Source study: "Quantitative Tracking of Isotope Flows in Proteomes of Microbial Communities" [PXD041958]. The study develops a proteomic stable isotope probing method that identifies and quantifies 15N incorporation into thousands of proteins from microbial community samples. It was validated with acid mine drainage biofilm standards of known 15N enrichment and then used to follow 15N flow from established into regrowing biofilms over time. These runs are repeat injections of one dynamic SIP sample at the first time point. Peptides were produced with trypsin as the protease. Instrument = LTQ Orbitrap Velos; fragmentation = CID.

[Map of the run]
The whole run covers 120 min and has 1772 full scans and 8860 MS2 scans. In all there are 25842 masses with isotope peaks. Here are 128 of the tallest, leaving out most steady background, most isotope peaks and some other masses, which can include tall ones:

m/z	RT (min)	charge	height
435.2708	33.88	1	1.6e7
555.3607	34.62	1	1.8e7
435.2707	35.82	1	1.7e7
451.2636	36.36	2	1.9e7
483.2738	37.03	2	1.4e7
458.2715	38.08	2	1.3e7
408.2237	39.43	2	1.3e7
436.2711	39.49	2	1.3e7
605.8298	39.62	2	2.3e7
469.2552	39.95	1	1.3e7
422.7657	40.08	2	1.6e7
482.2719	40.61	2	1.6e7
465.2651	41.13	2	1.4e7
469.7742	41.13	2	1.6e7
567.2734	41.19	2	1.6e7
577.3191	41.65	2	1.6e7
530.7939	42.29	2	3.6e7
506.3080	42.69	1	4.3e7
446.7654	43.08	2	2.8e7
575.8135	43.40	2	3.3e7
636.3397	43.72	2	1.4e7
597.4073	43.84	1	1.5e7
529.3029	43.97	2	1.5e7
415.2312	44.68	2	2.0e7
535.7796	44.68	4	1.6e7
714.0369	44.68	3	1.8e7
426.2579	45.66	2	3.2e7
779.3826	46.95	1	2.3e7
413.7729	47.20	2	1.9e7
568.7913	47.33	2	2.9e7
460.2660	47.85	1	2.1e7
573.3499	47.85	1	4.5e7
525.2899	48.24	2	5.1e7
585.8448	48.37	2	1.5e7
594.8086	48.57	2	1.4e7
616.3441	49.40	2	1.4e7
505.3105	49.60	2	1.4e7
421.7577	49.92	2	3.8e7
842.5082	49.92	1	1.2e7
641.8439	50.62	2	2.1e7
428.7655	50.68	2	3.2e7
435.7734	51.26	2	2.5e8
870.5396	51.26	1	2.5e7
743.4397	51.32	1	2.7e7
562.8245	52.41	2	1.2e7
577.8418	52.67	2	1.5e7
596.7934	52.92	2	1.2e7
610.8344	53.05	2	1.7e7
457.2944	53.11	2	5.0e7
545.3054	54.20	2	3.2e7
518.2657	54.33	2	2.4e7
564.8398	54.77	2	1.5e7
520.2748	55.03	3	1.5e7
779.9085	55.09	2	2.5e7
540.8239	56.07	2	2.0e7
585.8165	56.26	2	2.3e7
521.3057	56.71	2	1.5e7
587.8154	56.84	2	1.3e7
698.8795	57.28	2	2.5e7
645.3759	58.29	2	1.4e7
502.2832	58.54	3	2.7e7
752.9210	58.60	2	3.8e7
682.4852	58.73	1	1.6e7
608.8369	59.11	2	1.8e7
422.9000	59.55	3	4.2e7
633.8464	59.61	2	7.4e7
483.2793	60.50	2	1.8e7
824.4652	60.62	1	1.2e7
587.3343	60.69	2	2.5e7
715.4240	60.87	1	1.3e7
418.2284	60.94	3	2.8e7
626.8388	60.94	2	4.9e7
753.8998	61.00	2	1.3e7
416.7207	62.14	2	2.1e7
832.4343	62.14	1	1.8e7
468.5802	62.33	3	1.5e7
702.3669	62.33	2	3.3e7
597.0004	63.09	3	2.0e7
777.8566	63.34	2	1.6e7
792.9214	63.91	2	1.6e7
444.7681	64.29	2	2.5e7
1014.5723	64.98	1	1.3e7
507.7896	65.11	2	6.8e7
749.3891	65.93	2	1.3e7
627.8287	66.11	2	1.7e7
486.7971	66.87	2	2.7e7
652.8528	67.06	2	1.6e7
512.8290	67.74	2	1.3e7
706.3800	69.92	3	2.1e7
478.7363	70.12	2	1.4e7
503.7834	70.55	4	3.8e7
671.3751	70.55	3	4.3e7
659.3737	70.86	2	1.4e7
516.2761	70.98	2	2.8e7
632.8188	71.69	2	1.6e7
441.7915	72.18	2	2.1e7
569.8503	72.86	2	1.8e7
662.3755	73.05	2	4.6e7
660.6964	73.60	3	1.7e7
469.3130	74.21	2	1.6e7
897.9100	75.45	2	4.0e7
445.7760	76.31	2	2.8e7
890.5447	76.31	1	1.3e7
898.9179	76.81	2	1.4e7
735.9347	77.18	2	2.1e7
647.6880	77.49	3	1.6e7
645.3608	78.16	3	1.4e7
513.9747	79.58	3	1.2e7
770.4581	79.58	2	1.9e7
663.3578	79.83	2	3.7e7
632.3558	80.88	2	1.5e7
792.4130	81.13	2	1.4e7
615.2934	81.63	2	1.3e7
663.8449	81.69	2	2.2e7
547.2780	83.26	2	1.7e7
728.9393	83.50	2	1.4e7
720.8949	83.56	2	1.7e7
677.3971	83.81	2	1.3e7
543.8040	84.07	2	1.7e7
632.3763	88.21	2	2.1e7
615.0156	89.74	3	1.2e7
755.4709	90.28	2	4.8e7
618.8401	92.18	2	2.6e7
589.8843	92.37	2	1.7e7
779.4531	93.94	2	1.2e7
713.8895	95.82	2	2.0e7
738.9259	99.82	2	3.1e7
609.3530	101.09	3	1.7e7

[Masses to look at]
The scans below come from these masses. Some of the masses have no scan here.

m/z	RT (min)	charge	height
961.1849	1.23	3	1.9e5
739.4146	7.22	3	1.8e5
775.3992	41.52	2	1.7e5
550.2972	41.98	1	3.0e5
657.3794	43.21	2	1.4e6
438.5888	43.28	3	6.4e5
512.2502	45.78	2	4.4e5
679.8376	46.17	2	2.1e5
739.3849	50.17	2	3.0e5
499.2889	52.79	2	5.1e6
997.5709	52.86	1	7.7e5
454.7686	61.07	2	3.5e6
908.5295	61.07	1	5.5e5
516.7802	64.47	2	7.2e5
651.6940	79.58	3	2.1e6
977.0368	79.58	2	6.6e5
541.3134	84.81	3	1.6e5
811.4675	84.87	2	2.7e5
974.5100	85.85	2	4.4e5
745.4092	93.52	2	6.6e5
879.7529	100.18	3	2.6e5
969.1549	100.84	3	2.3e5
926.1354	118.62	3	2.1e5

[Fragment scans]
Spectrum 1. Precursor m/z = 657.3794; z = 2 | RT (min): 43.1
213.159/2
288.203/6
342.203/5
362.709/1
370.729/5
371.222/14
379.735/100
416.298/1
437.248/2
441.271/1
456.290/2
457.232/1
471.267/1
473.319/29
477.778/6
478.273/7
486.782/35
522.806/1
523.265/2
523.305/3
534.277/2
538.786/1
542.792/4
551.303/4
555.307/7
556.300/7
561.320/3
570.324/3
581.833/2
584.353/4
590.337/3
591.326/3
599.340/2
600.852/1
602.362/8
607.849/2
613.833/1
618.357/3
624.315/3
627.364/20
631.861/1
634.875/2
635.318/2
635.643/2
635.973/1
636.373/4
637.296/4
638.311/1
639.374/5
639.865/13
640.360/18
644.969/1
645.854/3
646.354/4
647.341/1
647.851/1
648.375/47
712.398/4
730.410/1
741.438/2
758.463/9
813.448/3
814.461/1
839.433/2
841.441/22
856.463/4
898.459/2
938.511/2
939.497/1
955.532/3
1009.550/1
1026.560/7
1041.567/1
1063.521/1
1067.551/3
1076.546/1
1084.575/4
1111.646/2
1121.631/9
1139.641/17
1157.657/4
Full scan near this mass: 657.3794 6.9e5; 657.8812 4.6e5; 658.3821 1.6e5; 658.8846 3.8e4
Proposed sequence: VLEVDRQ[Deamidated]GKIR (secure)
Interpreted peaks: b2 213.159 | y2 288.203 | b3 342.203 | y6-NH3^2+ 371.222 | y6^2+ 379.735 | y3 416.298 | y7^2+ 437.248 | b4 441.271 | y4-NH3 456.290 | internal LEVD 457.232 | internal RQ[Deamidated]GK 471.267 | y4 473.319 | y8-H2O^2+ 477.778 | y8-NH3^2+ 478.273 | y8^2+ 486.782 | y9-NH3^2+ 542.792 | y9^2+ 551.303 | b5 556.300 | b10-H2O^2+ 561.320 | b10^2+ 570.324 | y5 602.362 | y10^2+ 607.849 | precursor-H2O^2+ 648.375 | b6 712.398 | y6-NH3 741.438 | y6 758.463 | a7 813.448 | b7 841.441 | y7-NH3 856.463 | b8 898.459 | y8-NH3 955.532 | b9 1026.560 | y9-NH3 1084.575 | a10 1111.646 | b10-H2O 1121.631 | b10 1139.641

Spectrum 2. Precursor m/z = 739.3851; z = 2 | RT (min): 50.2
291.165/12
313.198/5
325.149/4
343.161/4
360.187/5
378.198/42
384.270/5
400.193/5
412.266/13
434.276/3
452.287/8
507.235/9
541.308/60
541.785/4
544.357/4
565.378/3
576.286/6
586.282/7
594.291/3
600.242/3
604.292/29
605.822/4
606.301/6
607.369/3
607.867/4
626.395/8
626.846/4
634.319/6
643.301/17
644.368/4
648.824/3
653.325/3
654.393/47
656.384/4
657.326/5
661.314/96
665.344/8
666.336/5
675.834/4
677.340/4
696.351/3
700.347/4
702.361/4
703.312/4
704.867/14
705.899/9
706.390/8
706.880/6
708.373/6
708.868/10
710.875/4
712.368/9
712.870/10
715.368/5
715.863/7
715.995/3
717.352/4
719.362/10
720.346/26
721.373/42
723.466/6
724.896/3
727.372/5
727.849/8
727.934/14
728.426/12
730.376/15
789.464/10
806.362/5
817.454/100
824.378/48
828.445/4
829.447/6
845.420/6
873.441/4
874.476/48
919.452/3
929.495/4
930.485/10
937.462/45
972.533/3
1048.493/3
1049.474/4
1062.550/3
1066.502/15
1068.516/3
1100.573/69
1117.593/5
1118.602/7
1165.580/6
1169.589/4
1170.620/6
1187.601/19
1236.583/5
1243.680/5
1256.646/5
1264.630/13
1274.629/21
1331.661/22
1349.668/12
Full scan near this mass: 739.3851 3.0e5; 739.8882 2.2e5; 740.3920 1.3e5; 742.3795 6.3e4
Proposed sequence: GRVVELYGPESSGK (secure)
Interpreted peaks: y3 291.165 | b3 313.198 | y4-H2O 360.187 | y4 378.198 | a4 384.270 | b4 412.266 | y5 507.235 | b5 541.308 | b10-H2O^2+ 541.785 | y6-H2O 586.282 | y6 604.292 | a6 626.395 | y7-H2O 643.301 | b6 654.393 | b13-H2O^2+ 657.326 | y7 661.314 | b13^2+ 666.336 | y13-NH3^2+ 702.361 | y13^2+ 710.875 | precursor-H2O^2+ 730.376 | a7 789.464 | y8-H2O 806.362 | b7 817.454 | y8 824.378 | b8 874.476 | y9-H2O 919.452 | y9 937.462 | y10-H2O 1048.493 | y10-NH3 1049.474 | y10 1066.502 | b10 1100.573 | y11 1165.580 | b11-H2O 1169.589 | b11 1187.601 | y12 1264.630 | b12 1274.629 | b13 1331.661

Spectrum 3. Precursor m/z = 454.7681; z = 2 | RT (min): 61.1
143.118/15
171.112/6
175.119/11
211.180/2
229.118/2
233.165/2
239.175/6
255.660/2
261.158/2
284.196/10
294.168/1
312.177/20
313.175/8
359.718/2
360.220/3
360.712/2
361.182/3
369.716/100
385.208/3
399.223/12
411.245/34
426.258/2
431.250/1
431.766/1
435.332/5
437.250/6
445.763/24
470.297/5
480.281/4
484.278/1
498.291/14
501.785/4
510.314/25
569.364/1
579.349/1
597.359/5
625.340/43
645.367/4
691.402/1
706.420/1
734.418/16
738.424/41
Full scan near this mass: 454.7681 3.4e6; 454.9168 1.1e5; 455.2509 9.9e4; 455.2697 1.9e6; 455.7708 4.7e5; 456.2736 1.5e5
Proposed sequence: GILDVVHR (secure)
Interpreted peaks: a2 143.118 | b2 171.112 | y1 175.119 | internal LD 229.118 | y4^2+ 255.660 | b3 284.196 | y2-H2O 294.168 | y2 312.177 | y5^2+ 313.175 | y6-H2O^2+ 360.712 | y6^2+ 369.716 | b4 399.223 | y3 411.245 | y7^2+ 426.258 | precursor-H2O^2+ 445.763 | a5 470.297 | b5-H2O 480.281 | b5 498.291 | y4 510.314 | a6 569.364 | b6-H2O 579.349 | b6 597.359 | y5 625.340 | a7 706.420 | b7 734.418 | y6 738.424

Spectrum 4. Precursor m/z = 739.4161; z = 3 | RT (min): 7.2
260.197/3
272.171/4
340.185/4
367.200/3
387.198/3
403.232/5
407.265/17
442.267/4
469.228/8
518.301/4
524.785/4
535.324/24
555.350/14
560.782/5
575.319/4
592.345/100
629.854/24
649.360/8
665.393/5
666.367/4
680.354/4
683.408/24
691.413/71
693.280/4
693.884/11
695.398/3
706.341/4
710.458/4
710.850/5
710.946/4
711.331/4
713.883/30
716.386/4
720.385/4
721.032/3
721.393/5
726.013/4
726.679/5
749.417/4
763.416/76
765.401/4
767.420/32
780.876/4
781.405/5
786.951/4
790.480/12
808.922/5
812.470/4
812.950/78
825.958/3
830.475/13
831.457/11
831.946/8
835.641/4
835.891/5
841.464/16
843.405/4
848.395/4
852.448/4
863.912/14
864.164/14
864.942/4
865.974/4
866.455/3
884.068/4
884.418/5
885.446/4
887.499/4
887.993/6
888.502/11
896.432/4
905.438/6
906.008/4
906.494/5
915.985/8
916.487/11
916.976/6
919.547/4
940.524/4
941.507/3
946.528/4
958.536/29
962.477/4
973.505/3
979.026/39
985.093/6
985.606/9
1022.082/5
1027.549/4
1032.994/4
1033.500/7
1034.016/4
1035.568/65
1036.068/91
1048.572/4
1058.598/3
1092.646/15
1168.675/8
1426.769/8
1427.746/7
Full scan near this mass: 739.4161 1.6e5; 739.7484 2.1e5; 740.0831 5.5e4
Proposed sequence: LGSLALQFGAPIEEVVGQFIK (secure)
Interpreted peaks: y2 260.197 | internal PIE 340.185 | y3 407.265 | b5 442.267 | internal PIEE 469.228 | y4-NH3 518.301 | y9^2+ 524.785 | y4 535.324 | b6 555.350 | y5-NH3 575.319 | y5 592.345 | y11^2+ 629.854 | b7-H2O 665.393 | b7 683.408 | y6 691.413 | y13^2+ 693.884 | y14^2+ 767.420 | y7 790.480 | b8-H2O 812.470 | b8 830.475 | y15^2+ 831.457 | b9 887.499 | y16^2+ 887.993 | y16^2+ isotope 888.502 | b10-H2O 940.524 | b10-NH3 941.507 | b10 958.536 | y9 1048.572 | b12 1168.675 | b14 1426.769

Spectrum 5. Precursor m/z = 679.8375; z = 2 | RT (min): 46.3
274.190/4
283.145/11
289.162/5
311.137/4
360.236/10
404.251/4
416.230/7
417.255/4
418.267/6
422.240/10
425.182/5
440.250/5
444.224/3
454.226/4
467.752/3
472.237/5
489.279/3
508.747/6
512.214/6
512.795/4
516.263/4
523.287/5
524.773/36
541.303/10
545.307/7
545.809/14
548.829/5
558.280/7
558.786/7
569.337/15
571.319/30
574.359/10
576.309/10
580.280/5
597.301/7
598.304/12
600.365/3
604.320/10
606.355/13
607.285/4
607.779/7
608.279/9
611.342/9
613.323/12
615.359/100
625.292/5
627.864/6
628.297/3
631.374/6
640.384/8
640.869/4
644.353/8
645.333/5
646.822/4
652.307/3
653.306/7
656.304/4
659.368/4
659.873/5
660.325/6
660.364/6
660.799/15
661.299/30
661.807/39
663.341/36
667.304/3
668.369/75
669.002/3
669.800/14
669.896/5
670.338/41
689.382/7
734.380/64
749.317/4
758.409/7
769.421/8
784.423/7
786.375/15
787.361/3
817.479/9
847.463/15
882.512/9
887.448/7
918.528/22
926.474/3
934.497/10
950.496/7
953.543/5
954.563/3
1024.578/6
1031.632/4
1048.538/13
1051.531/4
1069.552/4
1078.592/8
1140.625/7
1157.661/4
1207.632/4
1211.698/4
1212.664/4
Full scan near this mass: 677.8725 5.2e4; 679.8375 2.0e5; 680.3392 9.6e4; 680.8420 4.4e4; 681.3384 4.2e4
Proposed sequence: YFNSLASSEKGR (secure)
Interpreted peaks: a2 283.145 | b2 311.137 | y3 360.236 | b3 425.182 | y9^2+ 467.752 | y4 489.279 | b4 512.214 | y10-NH3^2+ 516.263 | y10^2+ 524.773 | y5 576.309 | a5 597.301 | y11^2+ 598.304 | b5-H2O 607.285 | b5 625.292 | y6-H2O 645.333 | y6 663.341 | y7 734.380 | y8 847.463 | y9 934.497 | y10 1048.538

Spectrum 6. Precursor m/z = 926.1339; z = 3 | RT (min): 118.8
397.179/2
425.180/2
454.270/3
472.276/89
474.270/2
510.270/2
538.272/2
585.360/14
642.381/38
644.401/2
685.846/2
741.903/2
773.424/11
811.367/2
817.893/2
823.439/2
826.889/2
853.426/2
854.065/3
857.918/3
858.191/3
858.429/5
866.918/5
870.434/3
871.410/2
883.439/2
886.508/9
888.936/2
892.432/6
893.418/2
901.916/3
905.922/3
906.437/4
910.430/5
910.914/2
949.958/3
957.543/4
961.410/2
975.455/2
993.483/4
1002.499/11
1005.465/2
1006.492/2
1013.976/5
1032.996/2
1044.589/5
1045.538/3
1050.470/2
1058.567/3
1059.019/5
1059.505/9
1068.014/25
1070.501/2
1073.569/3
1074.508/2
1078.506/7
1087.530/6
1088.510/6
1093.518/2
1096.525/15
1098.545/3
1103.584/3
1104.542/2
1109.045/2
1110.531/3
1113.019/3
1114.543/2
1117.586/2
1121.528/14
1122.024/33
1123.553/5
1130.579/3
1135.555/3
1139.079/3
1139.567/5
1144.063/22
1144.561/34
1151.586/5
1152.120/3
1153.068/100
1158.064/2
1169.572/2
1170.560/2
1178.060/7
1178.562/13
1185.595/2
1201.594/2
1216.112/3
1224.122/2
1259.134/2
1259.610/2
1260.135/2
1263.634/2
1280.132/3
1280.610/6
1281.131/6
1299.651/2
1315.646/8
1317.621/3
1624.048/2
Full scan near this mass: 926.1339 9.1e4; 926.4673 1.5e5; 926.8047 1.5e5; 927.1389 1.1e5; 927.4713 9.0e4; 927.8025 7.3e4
Proposed sequence: EKADTDLATNMAMVGAISAIMGIPDLK (probable)
Interpreted peaks: y4-H2O 454.270 | y4 472.276 | y5 585.360 | y6 642.381 | y7 773.424 | b17-H2O^2+ 857.918 | b17^2+ 866.918 | y8 886.508 | b18-NH3^2+ 901.916 | b18^2+ 910.430 | y9 957.543 | b20-H2O^2+ 993.483 | b20^2+ 1002.499 | y10 1044.589 | b21-H2O^2+ 1059.019 | b10 1059.505 | b21^2+ 1068.014 | b22-H2O^2+ 1087.530 | b22^2+ 1096.525 | b23-H2O^2+ 1144.063 | b23-NH3^2+ 1144.561 | b23^2+ 1153.068 | b24^2+ 1201.594 | y24-NH3^2+ 1216.112 | y25^2+ 1260.135 | b26^2+ 1315.646

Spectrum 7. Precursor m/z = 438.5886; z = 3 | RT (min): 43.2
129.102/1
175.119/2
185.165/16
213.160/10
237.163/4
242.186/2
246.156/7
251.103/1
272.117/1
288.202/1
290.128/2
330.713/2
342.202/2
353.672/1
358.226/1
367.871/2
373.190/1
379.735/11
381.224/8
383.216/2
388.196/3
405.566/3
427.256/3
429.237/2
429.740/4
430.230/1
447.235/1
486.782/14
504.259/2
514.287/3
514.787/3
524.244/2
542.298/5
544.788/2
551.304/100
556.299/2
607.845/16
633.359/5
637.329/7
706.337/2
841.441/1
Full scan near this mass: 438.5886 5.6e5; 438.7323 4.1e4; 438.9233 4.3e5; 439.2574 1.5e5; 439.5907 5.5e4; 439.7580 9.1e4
The same neutral mass as scan 1, at another charge and at about the same time. Recurring here: scan 1's b3, b5, b7, y2, y6^2+, y8^2+, y9^2+ and y10^2+.
Proposed sequence: VLEVDRQ[Deamidated]GKIR (secure)
Interpreted peaks: y1 175.119 | a2 185.165 | b2 213.160 | y4^2+ 237.163 | internal KI 242.186 | y2 288.202 | b3 342.202 | y9^3+ 367.871 | y6^2+ 379.735 | y10^3+ 405.566 | y8^2+ 486.782 | y9-H2O^2+ 542.298 | y9^2+ 551.304 | b5 556.299 | y10^2+ 607.845 | b7 841.441

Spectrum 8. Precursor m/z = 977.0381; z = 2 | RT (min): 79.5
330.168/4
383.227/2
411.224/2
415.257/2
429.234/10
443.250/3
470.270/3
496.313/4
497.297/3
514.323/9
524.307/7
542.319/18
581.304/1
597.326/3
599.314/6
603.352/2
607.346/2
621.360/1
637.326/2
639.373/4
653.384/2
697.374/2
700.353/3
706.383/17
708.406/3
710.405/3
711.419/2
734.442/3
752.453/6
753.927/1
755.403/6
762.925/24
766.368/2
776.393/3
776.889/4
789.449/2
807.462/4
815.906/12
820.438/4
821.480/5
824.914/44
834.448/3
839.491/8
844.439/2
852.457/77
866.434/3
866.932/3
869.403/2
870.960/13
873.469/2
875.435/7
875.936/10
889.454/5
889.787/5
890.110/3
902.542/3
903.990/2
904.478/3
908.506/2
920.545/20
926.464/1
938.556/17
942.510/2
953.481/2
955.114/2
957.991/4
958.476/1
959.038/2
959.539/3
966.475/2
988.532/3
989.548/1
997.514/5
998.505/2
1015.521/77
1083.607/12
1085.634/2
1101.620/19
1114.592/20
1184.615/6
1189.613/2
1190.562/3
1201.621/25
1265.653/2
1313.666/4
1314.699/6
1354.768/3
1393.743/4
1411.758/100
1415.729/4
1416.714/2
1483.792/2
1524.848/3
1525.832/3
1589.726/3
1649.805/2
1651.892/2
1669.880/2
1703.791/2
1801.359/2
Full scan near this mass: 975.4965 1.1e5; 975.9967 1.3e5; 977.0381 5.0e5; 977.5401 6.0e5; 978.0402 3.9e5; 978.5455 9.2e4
Proposed sequence: VLTDLPLSVYPGVESVHK (secure)
Interpreted peaks: internal LTD 330.168 | b4-H2O 411.224 | b4 429.234 | internal LTDL 443.250 | y4 470.270 | a5 514.323 | b5-H2O 524.307 | b5 542.319 | y5-H2O 581.304 | y5 599.314 | b6-H2O 621.360 | b6 639.373 | y13-H2O^2+ 697.374 | y13^2+ 706.383 | b7-H2O 734.442 | b7 752.453 | y14-H2O^2+ 753.927 | y7 755.403 | y14^2+ 762.925 | y15^2+ 820.438 | b8-H2O 821.480 | y8-H2O 834.448 | b8 839.491 | y8 852.457 | y16^2+ 870.960 | b17^2+ 903.990 | b9-H2O 920.545 | b9 938.556 | y9-H2O 997.514 | y9-NH3 998.505 | y9 1015.521 | b10-H2O 1083.607 | b10 1101.620 | y10 1114.592 | y11 1201.621 | y12 1314.699 | b13 1354.768 | y13-H2O 1393.743 | y13 1411.758 | b14 1483.792 | y14 1524.848 | b16-H2O 1651.892

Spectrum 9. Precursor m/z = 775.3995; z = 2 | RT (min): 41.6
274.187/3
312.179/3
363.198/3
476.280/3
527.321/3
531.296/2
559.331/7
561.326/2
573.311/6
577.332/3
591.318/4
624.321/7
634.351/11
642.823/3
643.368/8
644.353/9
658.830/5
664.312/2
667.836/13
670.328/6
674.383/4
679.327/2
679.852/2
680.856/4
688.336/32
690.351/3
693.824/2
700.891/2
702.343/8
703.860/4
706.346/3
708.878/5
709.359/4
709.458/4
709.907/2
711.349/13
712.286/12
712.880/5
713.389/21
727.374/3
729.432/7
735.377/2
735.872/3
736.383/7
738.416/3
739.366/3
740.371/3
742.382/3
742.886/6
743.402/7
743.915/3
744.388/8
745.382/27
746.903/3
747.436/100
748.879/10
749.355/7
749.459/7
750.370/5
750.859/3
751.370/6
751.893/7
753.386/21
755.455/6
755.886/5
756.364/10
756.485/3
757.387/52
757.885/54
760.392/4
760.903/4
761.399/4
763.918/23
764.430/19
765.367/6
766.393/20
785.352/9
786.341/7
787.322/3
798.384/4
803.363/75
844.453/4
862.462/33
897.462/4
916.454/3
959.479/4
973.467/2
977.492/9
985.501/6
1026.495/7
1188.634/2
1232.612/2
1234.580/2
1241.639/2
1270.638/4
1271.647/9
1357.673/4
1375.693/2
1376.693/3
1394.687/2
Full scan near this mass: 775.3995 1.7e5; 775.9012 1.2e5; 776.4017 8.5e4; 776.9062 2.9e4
Proposed sequence: KSSGGRN[Deamidated]N[Deamidated]IGTLTSR (secure)
Interpreted peaks: y3 363.198 | y4 476.280 | b6 573.311 | y5 577.332 | y12^2+ 624.321 | y6 634.351 | y13-H2O^2+ 658.830 | y13^2+ 667.836 | b7-H2O 670.328 | b7 688.336 | y14-H2O^2+ 702.343 | y14^2+ 711.349 | y7-H2O 729.432 | y7 747.436 | precursor-H2O^2+ 766.393 | b8-H2O 785.352 | b8-NH3 786.341 | b8 803.363 | y8-H2O 844.453 | y8 862.462 | b9 916.454 | y9-H2O 959.479 | b10 973.467 | y9 977.492 | b13-H2O 1270.638 | b14-H2O 1357.673 | b14 1375.693 | b14 isotope 1376.693

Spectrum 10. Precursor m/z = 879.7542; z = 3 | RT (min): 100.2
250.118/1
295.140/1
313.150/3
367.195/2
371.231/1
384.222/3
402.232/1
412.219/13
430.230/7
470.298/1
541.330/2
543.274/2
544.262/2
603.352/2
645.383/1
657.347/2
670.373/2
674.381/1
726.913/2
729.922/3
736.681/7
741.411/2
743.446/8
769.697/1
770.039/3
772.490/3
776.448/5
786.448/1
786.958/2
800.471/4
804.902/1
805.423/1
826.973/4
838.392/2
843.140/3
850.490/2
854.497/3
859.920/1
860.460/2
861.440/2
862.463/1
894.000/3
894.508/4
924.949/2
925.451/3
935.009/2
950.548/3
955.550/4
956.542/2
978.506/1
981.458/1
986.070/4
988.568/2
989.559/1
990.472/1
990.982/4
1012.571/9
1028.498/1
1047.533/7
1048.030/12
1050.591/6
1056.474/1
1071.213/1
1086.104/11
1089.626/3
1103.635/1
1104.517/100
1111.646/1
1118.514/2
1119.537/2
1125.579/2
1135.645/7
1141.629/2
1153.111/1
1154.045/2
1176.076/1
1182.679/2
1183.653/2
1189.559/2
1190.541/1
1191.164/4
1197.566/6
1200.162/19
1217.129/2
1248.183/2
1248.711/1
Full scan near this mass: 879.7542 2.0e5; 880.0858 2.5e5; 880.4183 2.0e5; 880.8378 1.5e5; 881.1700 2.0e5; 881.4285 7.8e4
Proposed sequence: not identified

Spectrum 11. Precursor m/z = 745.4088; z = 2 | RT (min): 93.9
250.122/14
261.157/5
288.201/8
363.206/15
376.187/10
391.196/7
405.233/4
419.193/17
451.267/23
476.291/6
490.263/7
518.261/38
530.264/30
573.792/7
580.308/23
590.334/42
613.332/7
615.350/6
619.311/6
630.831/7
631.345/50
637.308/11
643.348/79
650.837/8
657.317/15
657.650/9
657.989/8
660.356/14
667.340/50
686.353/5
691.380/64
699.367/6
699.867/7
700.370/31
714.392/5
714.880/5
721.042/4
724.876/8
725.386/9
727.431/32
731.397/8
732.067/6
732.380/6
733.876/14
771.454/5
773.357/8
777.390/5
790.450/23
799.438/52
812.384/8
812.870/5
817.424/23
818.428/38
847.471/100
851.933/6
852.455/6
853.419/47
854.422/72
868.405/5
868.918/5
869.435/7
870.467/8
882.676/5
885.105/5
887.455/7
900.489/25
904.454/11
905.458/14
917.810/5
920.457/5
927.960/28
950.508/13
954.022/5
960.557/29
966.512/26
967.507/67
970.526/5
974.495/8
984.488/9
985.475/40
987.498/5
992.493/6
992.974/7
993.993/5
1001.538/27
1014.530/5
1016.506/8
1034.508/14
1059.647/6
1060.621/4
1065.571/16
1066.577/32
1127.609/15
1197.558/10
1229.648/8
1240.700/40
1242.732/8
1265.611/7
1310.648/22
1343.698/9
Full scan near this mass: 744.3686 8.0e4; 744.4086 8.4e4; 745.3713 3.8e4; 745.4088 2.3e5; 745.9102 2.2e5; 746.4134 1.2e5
Proposed sequence: AVMEVLGVTNILCK (secure)
Interpreted peaks: y2 250.122 | y3 363.206 | y4 476.291 | b5 530.264 | y5 590.334 | a6 615.350 | b6 643.348 | y12^2+ 660.356 | y6 691.380 | b7 700.370 | y7 790.450 | b8 799.438 | y8 847.471 | b9 900.489 | y9 960.557 | b10 1014.530 | b11 1127.609 | b12 1240.700 | b13 1343.698

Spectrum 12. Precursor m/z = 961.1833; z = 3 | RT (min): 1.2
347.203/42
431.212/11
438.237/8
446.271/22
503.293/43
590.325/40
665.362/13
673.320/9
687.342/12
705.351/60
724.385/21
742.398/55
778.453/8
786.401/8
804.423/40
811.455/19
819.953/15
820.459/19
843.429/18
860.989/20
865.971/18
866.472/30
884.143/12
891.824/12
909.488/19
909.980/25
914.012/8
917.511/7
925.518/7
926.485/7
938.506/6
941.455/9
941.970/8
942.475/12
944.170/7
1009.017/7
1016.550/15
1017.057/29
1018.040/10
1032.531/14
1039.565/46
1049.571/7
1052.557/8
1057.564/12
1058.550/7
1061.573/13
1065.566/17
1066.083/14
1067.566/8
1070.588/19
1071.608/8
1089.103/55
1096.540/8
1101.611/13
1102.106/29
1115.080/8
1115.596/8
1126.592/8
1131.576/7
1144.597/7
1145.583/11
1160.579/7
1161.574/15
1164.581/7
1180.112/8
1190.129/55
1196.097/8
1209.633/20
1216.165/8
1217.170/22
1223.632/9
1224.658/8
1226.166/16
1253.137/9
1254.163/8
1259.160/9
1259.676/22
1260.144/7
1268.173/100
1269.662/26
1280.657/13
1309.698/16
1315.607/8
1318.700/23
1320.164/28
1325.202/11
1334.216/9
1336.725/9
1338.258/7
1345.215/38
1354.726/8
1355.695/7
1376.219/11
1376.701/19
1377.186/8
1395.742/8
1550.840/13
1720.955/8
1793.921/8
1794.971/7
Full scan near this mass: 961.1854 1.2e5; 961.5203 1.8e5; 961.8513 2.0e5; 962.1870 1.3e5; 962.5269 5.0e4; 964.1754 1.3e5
Proposed sequence: TISEPTLPLSGADILLVEDIVDSGVTAR (secure)
Interpreted peaks: y3 347.203 | b4 431.212 | y4 446.271 | y5 503.293 | y6 590.325 | y7-H2O 687.342 | y7 705.351 | b7-H2O 724.385 | b7 742.398 | y8 804.423 | y9 917.511 | y10 1032.531 | b10 1039.565 | y21-H2O^2+ 1061.573 | y11 1161.574 | y24-H2O^2+ 1217.170 | y24^2+ 1226.166 | y26-H2O^2+ 1325.202 | y26^2+ 1334.216 | b14 1395.742

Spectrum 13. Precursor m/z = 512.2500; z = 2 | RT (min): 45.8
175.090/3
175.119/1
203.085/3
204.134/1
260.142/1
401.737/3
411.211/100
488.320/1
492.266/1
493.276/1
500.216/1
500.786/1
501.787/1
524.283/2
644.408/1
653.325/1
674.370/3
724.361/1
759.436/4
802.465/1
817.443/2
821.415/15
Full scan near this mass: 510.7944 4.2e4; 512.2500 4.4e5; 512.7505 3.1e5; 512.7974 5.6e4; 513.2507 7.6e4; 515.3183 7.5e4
Proposed sequence: MAPAESYVR (secure)
Interpreted peaks: a2 175.090 | y1 175.119 | b2 203.085 | y7^2+ 411.211 | b5 500.216 | y4 524.283 | y5 653.325 | y6 724.361 | y7 821.415

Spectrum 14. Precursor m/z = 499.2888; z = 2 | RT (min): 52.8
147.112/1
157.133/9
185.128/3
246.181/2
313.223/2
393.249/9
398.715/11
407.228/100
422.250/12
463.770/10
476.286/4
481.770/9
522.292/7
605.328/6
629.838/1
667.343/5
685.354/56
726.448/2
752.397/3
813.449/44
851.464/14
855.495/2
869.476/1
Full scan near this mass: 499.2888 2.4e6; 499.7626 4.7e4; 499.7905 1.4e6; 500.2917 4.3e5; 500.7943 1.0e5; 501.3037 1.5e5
Proposed sequence: AIKYEFVK (secure)
Interpreted peaks: y1 147.112 | a2 157.133 | b2 185.128 | y2 246.181 | b3 313.223 | y3 393.249 | y6-NH3^2+ 398.715 | y6^2+ 407.228 | y7^2+ 463.770 | b4 476.286 | y4 522.292 | b5 605.328 | y5-H2O 667.343 | y5 685.354 | b6 752.397 | y6 813.449 | b7 851.464

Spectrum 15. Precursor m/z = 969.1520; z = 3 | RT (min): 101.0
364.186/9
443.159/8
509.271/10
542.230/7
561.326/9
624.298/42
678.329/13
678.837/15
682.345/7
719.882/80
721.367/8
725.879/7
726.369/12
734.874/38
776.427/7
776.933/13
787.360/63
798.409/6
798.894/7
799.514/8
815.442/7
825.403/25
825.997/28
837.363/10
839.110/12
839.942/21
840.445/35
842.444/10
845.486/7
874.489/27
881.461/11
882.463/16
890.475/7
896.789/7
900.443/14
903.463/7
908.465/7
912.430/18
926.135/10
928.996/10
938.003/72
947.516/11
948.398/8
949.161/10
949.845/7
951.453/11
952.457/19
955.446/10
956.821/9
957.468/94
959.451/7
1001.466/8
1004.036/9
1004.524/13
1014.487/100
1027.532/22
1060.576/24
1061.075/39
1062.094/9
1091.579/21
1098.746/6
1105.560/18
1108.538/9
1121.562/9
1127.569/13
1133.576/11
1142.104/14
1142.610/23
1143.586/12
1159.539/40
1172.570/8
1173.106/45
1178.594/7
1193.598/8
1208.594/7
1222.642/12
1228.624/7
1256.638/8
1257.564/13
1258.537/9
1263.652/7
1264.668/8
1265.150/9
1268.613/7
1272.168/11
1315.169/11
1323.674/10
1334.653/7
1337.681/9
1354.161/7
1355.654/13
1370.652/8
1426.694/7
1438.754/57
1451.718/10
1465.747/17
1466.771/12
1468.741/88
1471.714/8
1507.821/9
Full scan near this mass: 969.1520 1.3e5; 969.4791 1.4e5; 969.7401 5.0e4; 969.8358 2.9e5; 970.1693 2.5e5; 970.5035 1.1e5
Proposed sequence: EMEAVYKDFIGRPSPLYFAEALTEK at M+1 (probable)
Interpreted peaks: b4-H2O 443.159 | b5-H2O 542.230 | y5 561.326 | y22^3+ 839.110 | y15^2+ 839.942 | y15^2+ isotope 840.445 | y8-H2O 890.475 | y8 908.465 | b8-H2O 948.398 | y18^2+ 1027.532 | y19^2+ 1091.579 | b20^2+ 1172.570 | y20^2+ 1173.106 | y21^2+ 1222.642 | y11-H2O 1263.652 | b23^2+ 1315.169 | b24-H2O^2+ 1370.652 | y13 1465.747

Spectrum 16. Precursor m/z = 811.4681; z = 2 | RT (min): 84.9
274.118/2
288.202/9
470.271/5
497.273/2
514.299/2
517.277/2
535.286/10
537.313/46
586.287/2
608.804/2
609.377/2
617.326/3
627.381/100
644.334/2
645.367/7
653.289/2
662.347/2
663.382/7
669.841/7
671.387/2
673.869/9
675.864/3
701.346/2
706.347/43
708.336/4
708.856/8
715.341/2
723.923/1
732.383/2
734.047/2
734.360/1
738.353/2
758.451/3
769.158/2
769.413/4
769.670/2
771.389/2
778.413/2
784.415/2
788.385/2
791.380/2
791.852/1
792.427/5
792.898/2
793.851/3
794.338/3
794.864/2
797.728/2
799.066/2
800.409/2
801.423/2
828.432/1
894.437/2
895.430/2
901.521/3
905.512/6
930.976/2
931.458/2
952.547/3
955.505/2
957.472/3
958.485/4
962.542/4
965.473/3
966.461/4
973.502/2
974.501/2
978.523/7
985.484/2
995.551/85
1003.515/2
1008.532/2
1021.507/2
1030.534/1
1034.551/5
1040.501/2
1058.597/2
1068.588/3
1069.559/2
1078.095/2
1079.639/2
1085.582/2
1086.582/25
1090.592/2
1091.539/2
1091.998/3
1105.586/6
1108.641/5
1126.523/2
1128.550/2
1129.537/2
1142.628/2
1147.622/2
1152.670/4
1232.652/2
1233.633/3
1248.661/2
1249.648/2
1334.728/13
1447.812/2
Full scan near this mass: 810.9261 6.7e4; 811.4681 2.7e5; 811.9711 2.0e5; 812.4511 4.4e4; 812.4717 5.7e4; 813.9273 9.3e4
Proposed sequence: RALESLPLDLPELR (probable)
Interpreted peaks: y2 288.202 | b4 470.271 | y4-NH3 497.273 | y4 514.299 | y5-H2O 609.377 | y5 627.381 | y8 952.547 | b9-NH3 978.523 | b9 995.551 | b10 1108.641 | y10 1152.670 | b12 1334.728 | b13 1447.812

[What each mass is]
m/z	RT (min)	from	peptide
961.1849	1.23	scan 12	TISEPTLPLSGADILLVEDIVDSGVTAR
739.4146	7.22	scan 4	LGSLALQFGAPIEEVVGQFIK
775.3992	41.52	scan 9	KSSGGRN[Deamidated]N[Deamidated]IGTLTSR
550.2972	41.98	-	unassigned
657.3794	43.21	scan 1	VLEVDRQ[Deamidated]GKIR
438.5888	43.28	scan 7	VLEVDRQ[Deamidated]GKIR
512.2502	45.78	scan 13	MAPAESYVR
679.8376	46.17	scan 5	YFNSLASSEKGR
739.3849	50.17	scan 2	GRVVELYGPESSGK
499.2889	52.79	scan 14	AIKYEFVK
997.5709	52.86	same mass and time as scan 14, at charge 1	AIKYEFVK
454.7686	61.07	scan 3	GILDVVHR
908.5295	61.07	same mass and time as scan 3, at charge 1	GILDVVHR
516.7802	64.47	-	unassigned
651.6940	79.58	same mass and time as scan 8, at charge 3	VLTDLPLSVYPGVESVHK
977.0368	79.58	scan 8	VLTDLPLSVYPGVESVHK
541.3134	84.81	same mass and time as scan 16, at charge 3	RALESLPLDLPELR
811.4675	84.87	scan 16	RALESLPLDLPELR
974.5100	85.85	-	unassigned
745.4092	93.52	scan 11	AVMEVLGVTNILCK
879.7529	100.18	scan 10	unassigned
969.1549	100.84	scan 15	EMEAVYKDFIGRPSPLYFAEALTEK at M+1
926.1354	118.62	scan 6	EKADTDLATNMAMVGAISAIMGIPDLK